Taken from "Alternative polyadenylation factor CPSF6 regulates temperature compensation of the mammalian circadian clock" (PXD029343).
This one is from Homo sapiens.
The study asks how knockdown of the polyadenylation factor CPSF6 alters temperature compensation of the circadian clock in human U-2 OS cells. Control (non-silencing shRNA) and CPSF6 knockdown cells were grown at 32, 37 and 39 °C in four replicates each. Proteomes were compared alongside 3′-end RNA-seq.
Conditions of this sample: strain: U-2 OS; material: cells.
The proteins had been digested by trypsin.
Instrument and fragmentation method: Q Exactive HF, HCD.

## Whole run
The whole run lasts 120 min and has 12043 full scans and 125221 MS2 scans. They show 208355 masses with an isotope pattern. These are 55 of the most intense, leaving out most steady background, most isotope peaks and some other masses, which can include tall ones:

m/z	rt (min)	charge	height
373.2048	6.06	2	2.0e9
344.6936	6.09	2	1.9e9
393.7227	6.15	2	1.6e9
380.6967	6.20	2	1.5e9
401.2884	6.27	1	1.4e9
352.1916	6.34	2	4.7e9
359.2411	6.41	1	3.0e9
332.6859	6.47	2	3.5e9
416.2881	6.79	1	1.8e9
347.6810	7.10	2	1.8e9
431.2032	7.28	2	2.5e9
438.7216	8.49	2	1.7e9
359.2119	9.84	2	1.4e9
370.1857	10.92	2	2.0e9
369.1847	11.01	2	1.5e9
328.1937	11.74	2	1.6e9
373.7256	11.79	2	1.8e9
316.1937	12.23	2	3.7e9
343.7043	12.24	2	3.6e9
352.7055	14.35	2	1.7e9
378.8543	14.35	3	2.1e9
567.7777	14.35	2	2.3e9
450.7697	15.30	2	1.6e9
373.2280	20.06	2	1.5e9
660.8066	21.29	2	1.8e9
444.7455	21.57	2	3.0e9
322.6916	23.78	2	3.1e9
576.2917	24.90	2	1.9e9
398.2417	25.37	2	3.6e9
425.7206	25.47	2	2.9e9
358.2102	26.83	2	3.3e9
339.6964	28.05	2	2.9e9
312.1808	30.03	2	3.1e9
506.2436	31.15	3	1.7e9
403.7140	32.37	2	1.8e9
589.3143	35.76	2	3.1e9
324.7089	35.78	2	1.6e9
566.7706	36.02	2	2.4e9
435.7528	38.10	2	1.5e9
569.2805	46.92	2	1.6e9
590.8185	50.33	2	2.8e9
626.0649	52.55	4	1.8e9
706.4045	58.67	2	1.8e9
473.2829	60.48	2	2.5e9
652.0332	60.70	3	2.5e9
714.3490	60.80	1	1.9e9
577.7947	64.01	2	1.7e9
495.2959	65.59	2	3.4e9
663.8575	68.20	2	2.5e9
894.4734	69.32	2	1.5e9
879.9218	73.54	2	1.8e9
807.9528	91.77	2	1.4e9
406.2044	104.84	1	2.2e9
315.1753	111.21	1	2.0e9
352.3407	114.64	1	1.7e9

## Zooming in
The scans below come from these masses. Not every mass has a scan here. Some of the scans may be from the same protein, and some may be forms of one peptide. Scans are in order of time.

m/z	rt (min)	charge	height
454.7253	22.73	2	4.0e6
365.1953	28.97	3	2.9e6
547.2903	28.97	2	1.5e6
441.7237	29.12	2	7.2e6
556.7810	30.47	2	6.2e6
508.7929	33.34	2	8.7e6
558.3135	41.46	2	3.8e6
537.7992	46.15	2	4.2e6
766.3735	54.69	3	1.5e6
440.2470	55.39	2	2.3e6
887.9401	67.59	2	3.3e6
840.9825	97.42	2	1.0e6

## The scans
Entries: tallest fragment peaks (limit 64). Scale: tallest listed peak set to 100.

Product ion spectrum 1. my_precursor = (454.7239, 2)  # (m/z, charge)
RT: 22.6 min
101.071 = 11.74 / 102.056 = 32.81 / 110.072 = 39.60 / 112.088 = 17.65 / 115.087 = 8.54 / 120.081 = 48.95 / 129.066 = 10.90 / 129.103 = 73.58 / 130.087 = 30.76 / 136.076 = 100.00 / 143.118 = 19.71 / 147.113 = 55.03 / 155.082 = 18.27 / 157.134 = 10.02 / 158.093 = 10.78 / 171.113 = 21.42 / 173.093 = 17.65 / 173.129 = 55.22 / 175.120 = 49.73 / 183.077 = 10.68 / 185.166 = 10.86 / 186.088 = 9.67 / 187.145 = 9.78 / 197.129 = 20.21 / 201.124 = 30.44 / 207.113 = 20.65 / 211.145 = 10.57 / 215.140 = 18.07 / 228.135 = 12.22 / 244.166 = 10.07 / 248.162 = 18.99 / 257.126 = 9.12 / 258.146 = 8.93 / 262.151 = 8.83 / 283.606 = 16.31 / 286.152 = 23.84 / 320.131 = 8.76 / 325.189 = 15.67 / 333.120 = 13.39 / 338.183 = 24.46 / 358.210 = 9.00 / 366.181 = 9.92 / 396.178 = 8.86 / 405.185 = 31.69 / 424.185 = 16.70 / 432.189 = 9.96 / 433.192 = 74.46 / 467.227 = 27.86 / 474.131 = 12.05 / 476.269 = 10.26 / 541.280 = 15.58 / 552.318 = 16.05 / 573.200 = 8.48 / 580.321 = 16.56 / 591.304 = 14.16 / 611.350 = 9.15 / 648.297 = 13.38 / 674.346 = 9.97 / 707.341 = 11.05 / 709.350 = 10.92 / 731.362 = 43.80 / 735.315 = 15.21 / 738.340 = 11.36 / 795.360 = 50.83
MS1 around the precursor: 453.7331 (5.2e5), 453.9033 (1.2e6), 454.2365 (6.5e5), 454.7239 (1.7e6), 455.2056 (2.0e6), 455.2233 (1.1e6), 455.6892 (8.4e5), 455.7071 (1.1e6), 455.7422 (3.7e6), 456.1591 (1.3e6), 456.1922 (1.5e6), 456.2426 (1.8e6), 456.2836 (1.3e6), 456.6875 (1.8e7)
Possible identities:
  LGM(ox)DDLTK (0.99)
Source protein: Sister chromatid cohesion protein PDS5 homolog B (PDS5B, Q9NTI5)
Annotated peaks: y1-H2O = 129.103; y1 = 147.113; y7 = 795.360; y7-CH4SO = 731.362; y1-NH3 = 130.087; b2 = 171.113; a2 = 143.118; y2 = 248.162; y5 = 591.304; y6 = 738.340; y4 = 476.269

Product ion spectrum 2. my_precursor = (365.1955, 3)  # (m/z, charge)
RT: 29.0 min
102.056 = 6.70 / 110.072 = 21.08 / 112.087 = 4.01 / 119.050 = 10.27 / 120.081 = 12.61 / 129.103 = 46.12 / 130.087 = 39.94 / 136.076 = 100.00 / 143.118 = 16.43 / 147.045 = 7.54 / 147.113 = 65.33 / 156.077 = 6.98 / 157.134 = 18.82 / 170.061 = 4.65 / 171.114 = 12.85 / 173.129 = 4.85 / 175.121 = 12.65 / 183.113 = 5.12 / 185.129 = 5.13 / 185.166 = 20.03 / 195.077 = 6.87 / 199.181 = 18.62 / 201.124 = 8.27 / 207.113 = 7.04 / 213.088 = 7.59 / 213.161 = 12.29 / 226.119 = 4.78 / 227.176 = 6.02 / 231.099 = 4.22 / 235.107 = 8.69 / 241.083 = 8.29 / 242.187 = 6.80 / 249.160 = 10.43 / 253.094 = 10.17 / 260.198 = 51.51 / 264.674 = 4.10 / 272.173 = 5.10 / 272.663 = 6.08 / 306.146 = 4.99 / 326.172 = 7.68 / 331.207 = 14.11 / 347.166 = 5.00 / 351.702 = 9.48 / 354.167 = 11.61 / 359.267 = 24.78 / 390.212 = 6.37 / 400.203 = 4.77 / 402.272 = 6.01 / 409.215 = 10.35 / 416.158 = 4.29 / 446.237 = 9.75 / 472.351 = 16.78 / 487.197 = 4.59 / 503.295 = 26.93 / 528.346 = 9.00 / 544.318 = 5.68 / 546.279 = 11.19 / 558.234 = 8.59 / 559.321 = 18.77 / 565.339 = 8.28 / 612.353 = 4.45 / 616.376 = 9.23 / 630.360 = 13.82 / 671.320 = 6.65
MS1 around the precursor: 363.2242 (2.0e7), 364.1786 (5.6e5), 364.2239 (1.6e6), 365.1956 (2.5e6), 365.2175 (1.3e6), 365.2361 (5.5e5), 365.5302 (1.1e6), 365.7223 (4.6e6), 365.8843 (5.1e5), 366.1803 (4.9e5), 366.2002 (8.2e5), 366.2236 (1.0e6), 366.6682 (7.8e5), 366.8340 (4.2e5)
Possible identities:
  YIDHYAAIK (0.99)
Source protein: F-box only protein 3 (FBXO3, Q9UK99)
Annotated peaks: imm(Y) = 136.076; y1 = 147.113; y2 = 260.198; y1-H2O = 129.103; y1-NH3 = 130.087; imm(H) = 110.072; a2 = 249.160; y7++ = 409.215; y6++ = 351.702; y5 = 565.339; y2-H2O = 242.187; y4 = 402.272; int(YAA) = 306.146; int(DHYA) = 487.197; int(DHY) = 416.158

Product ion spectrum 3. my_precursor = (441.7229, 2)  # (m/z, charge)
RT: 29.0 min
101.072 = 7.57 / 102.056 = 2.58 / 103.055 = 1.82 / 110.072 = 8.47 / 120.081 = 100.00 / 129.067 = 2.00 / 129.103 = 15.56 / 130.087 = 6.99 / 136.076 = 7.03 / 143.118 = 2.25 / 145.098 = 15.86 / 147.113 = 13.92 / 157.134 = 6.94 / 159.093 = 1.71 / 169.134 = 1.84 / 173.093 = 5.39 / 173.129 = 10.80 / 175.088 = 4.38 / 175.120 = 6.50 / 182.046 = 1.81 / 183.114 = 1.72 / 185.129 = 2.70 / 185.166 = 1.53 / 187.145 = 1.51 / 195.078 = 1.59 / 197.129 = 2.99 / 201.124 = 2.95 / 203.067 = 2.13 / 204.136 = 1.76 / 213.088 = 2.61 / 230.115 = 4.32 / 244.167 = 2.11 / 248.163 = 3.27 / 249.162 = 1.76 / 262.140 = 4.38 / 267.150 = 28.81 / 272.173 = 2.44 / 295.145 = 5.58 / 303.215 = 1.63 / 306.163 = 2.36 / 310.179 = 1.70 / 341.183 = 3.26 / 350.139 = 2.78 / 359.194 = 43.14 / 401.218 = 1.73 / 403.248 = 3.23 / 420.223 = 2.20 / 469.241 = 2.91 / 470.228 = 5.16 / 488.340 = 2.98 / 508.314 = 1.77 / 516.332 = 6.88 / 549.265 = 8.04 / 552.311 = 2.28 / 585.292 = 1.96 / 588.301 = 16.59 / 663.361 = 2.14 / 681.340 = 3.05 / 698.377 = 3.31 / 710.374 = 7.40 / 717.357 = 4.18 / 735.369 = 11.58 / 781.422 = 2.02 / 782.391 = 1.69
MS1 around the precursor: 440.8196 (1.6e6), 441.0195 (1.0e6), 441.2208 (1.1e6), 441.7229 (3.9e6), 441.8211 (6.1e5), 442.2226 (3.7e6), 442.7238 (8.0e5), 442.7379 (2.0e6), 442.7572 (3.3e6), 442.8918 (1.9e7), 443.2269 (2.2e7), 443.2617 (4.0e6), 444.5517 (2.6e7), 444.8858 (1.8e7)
Possible identities:
  FFTQPDK (0.99)
Source protein: Sister chromatid cohesion protein PDS5 homolog B (PDS5B, Q9NTI5)
Annotated peaks: imm(F) = 120.081; y3 = 359.194; a2 = 267.150; y5 = 588.301; y1-H2O = 129.103; y1 = 147.113; y6 = 735.369; imm(Q) = 101.072; y1-NH3 = 130.087; b2 = 295.145; y4-NH3 = 470.228; y2 = 262.140; int(TQ) = 230.115; y6-H2O = 717.357; y3-H2O = 341.183; y4-H2O = 469.241; int(PD) = 213.088

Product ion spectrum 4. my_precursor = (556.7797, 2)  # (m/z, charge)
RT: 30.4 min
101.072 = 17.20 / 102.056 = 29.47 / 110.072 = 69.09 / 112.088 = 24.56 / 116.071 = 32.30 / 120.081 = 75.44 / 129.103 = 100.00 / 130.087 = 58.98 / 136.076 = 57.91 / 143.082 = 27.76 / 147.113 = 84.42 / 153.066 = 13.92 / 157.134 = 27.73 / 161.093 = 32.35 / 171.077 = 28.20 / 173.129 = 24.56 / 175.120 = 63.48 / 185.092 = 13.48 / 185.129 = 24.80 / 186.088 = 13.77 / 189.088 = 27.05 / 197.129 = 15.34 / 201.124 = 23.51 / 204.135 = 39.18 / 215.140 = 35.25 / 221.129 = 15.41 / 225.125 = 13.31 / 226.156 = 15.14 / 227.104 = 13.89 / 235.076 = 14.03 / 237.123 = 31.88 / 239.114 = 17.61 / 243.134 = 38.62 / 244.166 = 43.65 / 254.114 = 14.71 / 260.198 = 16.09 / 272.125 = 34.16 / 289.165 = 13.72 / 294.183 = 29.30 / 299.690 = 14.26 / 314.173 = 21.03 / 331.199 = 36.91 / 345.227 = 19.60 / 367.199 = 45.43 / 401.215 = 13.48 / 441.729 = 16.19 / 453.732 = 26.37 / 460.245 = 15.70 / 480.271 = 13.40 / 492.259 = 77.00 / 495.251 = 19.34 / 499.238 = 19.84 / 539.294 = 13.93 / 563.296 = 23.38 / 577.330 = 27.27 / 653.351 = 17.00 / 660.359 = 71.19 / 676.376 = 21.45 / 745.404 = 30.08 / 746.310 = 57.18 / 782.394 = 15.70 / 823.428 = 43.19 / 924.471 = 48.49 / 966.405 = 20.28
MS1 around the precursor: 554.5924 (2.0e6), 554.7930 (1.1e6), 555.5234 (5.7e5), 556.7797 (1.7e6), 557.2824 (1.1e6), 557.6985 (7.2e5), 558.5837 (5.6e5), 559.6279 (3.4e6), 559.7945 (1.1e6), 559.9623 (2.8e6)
Possible identities:
  STTYSLESPK (0.99)
Source protein: Sister chromatid cohesion protein PDS5 homolog B (PDS5B, Q9NTI5)
Annotated peaks: y1-H2O = 129.103; y1 = 147.113; y6 = 660.359; y1-NH3 = 130.087; imm(Y) = 136.076; y8 = 924.471; y2 = 244.166; y7 = 823.428; y3 = 331.199; b3-H2O = 272.125; a2 = 161.093; imm(E) = 102.056; b2-H2O = 171.077; b2 = 189.088; y8-H2O++ = 453.732; y3-NH3 = 314.173; y4 = 460.245; y2-H2O = 226.156

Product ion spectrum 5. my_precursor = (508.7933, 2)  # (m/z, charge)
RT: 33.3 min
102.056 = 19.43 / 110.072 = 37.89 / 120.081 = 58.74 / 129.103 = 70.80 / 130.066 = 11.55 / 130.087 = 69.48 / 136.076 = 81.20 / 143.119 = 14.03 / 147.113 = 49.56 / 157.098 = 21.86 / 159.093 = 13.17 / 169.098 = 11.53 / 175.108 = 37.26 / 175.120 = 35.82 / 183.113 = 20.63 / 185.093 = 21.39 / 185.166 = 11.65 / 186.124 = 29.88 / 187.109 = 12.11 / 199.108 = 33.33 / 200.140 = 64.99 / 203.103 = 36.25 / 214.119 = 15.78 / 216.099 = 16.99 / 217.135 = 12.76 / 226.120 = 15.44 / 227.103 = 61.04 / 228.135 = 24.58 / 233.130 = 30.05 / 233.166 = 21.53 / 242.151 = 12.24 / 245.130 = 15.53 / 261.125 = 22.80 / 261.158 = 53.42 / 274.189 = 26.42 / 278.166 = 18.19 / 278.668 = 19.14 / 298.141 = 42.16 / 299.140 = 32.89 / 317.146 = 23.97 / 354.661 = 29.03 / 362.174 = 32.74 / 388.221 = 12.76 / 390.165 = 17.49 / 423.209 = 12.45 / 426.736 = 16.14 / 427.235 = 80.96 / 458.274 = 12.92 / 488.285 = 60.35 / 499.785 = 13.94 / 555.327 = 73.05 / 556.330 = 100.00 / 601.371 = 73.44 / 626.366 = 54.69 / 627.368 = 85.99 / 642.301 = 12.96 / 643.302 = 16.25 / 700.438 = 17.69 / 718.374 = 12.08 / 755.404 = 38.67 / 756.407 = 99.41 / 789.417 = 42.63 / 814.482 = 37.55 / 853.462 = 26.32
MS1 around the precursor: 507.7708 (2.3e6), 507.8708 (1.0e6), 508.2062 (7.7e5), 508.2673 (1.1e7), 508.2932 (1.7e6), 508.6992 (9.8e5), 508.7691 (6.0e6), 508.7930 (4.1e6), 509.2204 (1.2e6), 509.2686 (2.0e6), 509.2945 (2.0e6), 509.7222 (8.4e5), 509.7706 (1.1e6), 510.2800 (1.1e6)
Possible identities:
  TTNVLGAVNK (0.99)
Source protein: Sister chromatid cohesion protein PDS5 homolog B (PDS5B, Q9NTI5)
Annotated peaks: y6 = 601.371; y1-H2O = 129.103; y1-NH3 = 130.087; y5 = 488.285; y2 = 261.158; y1 = 147.113; y8 = 814.482; a2 = 175.108; b2 = 203.103; b3-H2O = 299.140; int(GAV) = 228.135; b3 = 317.146; b2-H2O = 185.093; y7 = 700.438; precursor-H2O++ = 499.785; y9++ = 458.274; int(LGA) = 242.151

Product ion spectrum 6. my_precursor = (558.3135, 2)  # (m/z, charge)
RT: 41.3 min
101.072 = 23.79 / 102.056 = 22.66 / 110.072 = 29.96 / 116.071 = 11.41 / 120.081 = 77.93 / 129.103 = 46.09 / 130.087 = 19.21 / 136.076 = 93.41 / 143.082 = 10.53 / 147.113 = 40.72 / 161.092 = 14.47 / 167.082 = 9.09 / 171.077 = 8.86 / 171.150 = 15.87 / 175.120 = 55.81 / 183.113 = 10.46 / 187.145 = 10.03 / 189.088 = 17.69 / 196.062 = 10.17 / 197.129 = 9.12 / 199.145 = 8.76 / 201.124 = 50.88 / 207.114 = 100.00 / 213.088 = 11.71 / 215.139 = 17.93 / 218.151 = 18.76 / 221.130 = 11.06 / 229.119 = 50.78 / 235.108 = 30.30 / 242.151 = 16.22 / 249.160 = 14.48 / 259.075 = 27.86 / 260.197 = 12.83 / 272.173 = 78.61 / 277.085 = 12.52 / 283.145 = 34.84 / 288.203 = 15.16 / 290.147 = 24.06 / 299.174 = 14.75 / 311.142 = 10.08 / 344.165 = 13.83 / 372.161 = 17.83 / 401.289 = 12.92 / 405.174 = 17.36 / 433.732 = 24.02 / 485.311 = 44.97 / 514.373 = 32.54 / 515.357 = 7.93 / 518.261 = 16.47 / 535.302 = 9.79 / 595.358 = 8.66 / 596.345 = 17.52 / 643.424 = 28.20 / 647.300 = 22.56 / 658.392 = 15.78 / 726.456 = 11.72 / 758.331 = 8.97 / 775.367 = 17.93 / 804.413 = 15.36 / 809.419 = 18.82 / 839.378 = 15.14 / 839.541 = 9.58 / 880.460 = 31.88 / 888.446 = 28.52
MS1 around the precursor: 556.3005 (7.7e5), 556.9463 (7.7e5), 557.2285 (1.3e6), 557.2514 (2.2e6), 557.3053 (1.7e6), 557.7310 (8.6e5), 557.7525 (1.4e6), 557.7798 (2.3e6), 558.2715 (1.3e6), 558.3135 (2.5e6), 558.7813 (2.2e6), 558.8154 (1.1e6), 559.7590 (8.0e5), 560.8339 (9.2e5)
Possible identities:
  EM(ox)IIQPGIAK (0.99)
Source protein: TBC1 domain family member 13 (TBC1D13, Q9NVG8)
Annotated peaks: y2-NH3 = 201.124; y1-H2O = 129.103; y5 = 485.311; y1 = 147.113; b8-H2O = 880.460; b2-H2O = 259.075; imm(Q) = 101.072; a1 = 102.056; y1-NH3 = 130.087; y2 = 218.151; b3-H2O = 372.161; y6-NH3 = 596.345; int(GIA) = 242.151; b2 = 277.085; y7 = 726.456; b2-CH4SO = 213.088; y8 = 839.541

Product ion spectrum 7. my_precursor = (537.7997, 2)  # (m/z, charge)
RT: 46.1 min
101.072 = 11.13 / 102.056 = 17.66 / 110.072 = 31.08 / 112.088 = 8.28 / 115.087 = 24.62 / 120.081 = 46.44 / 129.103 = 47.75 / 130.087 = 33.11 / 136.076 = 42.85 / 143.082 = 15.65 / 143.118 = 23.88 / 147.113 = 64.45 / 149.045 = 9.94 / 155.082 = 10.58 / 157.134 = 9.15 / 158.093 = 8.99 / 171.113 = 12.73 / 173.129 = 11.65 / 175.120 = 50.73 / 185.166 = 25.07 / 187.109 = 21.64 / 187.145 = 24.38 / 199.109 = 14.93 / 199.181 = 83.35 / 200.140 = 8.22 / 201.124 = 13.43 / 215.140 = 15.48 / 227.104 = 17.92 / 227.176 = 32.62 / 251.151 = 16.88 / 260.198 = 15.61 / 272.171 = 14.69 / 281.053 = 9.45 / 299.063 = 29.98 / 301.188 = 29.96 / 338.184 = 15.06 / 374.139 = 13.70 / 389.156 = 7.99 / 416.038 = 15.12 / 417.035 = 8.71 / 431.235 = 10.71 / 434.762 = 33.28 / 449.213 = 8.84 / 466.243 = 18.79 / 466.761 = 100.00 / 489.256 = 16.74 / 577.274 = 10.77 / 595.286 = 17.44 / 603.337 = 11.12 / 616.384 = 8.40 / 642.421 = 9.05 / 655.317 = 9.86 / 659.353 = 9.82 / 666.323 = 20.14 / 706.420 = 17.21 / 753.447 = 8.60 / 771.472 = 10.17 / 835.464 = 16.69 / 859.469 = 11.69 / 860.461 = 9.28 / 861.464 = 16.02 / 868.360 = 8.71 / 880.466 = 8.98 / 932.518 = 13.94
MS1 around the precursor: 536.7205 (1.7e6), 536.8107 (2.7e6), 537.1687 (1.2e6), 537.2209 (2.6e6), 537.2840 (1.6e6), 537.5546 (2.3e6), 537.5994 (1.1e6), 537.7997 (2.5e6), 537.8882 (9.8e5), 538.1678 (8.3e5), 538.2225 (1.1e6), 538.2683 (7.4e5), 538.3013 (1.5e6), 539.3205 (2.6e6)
Possible identities:
  AAPEM(ox)VSLLK (0.99)
Source protein: Glutaryl-CoA dehydrogenase, mitochondrial (GCDH, Q92947)
Annotated peaks: y8++ = 466.761; y1 = 147.113; y1-H2O = 129.103; y8-CH4SO++ = 434.762; y1-NH3 = 130.087; a2 = 115.087; imm(E) = 102.056; y6 = 706.420; y7 = 835.464; b2 = 143.082; y2 = 260.198; y8 = 932.518; int(PEM(ox)) = 374.139; y6-CH4SO = 642.421

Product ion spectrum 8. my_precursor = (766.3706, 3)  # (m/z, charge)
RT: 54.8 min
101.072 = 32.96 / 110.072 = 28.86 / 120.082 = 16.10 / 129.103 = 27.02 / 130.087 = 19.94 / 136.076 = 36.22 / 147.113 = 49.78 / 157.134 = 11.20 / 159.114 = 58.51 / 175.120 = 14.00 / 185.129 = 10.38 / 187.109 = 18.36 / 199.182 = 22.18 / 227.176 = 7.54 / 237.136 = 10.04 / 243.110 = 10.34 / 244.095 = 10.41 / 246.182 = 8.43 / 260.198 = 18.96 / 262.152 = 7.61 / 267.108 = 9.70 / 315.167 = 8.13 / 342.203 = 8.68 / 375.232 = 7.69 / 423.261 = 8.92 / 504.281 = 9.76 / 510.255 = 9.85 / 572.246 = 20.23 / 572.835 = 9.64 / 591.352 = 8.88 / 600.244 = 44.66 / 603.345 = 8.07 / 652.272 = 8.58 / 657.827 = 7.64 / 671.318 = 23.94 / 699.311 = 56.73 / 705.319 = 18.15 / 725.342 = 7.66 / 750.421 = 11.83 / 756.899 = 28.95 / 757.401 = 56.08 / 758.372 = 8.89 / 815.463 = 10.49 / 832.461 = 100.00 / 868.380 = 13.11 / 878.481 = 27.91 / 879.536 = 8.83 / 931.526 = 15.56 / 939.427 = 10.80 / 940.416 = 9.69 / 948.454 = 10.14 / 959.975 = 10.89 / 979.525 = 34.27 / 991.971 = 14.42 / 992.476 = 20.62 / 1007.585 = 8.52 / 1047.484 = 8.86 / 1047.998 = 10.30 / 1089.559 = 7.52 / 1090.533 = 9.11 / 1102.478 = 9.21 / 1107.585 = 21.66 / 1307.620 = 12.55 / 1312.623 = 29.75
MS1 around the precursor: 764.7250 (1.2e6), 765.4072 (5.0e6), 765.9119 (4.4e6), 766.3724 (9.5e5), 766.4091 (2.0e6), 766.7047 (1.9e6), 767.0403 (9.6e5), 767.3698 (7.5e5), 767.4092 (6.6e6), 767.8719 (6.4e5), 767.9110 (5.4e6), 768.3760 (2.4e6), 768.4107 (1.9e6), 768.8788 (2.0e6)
Possible identities:
  SVQSSLVM(ox)HPIYAYGSEEQR (0.99)
Source protein: Glutaryl-CoA dehydrogenase, mitochondrial (GCDH, Q92947)
Annotated peaks: a2 = 159.114; imm(Y) = 136.076; imm(Q) = 101.072; y11 = 1312.623; imm(H) = 110.072; b12-NH3++ = 671.318; y17++ iso1 = 992.476; b2 = 187.109; y6 = 705.319; y17++ = 991.971; y1 = 175.120; y7 = 868.380; y17-CH4SO++ = 959.975; y8 = 939.427; y16++ = 948.454; y9 = 1102.478; y18-NH3++ = 1047.484; b3 = 315.167; y12++ = 725.342

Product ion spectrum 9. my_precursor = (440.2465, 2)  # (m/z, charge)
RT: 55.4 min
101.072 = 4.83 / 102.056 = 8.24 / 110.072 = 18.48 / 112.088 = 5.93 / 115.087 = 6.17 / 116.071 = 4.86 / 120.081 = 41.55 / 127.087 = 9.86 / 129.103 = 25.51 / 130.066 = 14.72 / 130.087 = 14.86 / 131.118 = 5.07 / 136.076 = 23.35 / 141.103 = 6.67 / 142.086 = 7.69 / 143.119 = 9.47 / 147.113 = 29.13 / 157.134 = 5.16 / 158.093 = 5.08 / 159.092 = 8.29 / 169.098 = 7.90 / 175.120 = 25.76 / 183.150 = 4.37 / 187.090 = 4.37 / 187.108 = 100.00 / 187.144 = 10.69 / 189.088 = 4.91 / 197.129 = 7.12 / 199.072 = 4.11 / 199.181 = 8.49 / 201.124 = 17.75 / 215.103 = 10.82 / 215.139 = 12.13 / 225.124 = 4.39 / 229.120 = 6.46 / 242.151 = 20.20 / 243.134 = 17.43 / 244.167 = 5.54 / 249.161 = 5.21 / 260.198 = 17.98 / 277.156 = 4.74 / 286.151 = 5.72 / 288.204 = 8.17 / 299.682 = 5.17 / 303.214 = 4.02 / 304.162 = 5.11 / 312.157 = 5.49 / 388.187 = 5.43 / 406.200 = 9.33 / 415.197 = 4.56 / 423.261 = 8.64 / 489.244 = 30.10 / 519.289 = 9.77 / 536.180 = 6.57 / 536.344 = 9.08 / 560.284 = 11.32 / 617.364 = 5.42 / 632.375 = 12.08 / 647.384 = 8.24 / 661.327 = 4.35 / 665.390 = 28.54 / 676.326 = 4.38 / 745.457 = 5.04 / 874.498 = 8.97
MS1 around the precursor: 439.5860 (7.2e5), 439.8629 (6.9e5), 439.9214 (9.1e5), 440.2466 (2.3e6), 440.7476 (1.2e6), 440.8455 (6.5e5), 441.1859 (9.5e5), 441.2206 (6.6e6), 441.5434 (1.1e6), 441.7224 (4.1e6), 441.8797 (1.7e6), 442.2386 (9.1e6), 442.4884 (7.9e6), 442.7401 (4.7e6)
Possible identities:
  DVELYLK (0.99)
Source protein: TBC1 domain family member 13 (TBC1D13, Q9NVG8)
Annotated peaks: a2 = 187.108; y1 = 147.113; y5 = 665.390; y1-H2O = 129.103; imm(Y) = 136.076; y2 = 260.198; y1-NH3 = 130.087; b2 = 215.103; int(ELY) = 406.200; y4 = 536.344; y3 = 423.261; imm(E) = 102.056; y5-H2O = 647.384; int(ELY-H2O) = 388.187

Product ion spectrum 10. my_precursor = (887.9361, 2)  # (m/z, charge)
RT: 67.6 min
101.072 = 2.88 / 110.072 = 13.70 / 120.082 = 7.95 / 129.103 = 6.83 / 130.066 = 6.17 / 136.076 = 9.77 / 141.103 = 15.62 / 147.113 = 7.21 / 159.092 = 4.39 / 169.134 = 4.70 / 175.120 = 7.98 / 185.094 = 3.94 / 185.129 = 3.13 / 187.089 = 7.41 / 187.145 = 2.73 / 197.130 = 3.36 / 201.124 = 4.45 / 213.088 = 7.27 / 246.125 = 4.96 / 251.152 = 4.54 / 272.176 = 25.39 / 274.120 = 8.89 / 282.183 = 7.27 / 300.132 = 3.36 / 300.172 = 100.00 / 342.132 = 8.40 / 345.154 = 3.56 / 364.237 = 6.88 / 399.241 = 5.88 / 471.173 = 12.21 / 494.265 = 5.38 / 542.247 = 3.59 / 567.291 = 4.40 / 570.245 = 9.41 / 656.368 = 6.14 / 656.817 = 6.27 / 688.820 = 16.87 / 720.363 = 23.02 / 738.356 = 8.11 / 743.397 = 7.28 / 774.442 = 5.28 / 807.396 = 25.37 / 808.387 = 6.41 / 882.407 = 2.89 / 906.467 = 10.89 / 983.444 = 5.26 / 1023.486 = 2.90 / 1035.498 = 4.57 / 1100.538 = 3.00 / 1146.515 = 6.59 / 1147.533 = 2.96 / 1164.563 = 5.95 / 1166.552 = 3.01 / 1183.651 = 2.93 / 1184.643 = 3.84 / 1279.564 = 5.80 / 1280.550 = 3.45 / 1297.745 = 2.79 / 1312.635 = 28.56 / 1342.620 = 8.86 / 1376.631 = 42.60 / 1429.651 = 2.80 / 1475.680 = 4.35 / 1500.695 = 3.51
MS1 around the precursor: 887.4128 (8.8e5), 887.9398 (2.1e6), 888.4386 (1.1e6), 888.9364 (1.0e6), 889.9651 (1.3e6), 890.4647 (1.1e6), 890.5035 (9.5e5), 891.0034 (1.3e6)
Possible identities:
  LWVPDEEVSPETM(ox)VK (0.99)
Source protein: Sister chromatid cohesion protein PDS5 homolog B (PDS5B, Q9NTI5)
Annotated peaks: b2 = 300.172; y12 = 1376.631; y12-CH4SO = 1312.635; a2 = 272.176; y7 = 807.396; y6 = 720.363; y12++ = 688.820; int(PDEE) = 471.173; y8 = 906.467; int(PDEEV) = 570.245; int(PDE) = 342.132; y13++ = 738.356; y7-CH4SO = 743.397; int(PD) = 213.088; y1 = 147.113; y1-H2O = 129.103; y12-CH4SO++ = 656.817; y6-CH4SO = 656.368; y10 = 1164.563; b3 = 399.241; y11 = 1279.564; y4 = 494.265; int(VP-CO) = 169.134; y9 = 1035.498; imm(W) = 159.092; int(SP) = 185.094; int(VP) = 197.130; y10-NH3 = 1147.533

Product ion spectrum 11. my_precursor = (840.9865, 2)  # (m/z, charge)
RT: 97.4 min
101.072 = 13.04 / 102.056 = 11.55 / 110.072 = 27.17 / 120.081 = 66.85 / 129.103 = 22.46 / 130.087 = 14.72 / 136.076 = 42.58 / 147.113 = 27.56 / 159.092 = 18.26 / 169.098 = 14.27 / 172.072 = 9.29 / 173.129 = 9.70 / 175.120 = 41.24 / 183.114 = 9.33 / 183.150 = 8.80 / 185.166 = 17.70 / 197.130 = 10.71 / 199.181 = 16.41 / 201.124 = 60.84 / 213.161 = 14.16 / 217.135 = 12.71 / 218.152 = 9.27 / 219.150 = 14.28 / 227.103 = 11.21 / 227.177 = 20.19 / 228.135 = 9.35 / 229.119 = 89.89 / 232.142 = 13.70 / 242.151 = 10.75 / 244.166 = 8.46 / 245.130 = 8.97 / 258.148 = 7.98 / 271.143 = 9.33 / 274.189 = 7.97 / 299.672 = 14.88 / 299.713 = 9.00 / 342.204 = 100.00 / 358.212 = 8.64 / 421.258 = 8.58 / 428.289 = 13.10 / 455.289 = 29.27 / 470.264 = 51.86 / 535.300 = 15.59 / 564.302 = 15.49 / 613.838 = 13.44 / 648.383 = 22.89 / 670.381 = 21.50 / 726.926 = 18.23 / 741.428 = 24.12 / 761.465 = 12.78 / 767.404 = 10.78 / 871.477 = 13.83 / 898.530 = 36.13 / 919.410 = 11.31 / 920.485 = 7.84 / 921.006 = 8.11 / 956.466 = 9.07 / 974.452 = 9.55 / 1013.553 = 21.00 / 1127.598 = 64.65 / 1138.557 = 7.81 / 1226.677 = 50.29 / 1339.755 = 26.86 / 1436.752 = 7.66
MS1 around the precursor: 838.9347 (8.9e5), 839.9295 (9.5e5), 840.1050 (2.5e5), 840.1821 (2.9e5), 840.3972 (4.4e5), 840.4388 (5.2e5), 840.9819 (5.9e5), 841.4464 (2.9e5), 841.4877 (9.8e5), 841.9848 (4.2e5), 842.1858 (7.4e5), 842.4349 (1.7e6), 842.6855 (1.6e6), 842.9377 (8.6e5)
Possible identities:
  DILLVNDHLLNFVR (0.90)
Source protein: Sister chromatid cohesion protein PDS5 homolog B (PDS5B, Q9NTI5)
Annotated peaks: b3 = 342.204; b2 = 229.119; imm(F) = 120.081; y9 = 1127.598; a2 = 201.124; y10 = 1226.677; y1 = 175.120; y7 = 898.530; b4 = 455.289; imm(H) = 110.072; y11 = 1339.755; y5 = 648.383; y11++ = 670.381; y8 = 1013.553; int(IL) = 227.177; y12++ = 726.926; int(LV-CO) = 185.166; int(IL-CO) = 199.181; y4 = 535.300; y9++ = 564.302; int(LV) = 213.161; y10++ = 613.838; y6 = 761.465; int(LN) = 228.135; y3 = 421.258; y2 = 274.189; b8 = 920.485

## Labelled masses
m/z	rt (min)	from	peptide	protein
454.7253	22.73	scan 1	LGM(ox)DDLTK	PDS5B
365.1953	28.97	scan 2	YIDHYAAIK	FBXO3
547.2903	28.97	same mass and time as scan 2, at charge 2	YIDHYAAIK	FBXO3
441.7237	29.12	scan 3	FFTQPDK	PDS5B
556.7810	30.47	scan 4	STTYSLESPK	PDS5B
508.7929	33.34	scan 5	TTNVLGAVNK	PDS5B
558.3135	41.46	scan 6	EM(ox)IIQPGIAK	TBC1D13
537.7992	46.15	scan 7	AAPEM(ox)VSLLK	GCDH
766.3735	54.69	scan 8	SVQSSLVM(ox)HPIYAYGSEEQR	GCDH
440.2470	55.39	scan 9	DVELYLK	TBC1D13
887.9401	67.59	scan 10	LWVPDEEVSPETM(ox)VK	PDS5B
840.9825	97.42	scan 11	DILLVNDHLLNFVR	PDS5B

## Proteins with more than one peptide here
- Scans 1, 3, 4, 5, 10 and 11: 6 peptides of Sister chromatid cohesion protein PDS5 homolog B (PDS5B, Q9NTI5). These scans cover residues 381-394, 811-825, 1080-1089, 1097-1103, 1127-1136 and 1229-1236 of its 1447 residues.
- Scans 6 and 9: 2 peptides of TBC1 domain family member 13 (TBC1D13, Q9NVG8). These scans cover residues 76-85 and 299-305 of its 400 residues.
- Scans 7 and 8: 2 peptides of Glutaryl-CoA dehydrogenase, mitochondrial (GCDH, Q92947). These scans cover residues 142-161 and 362-371 of its 438 residues.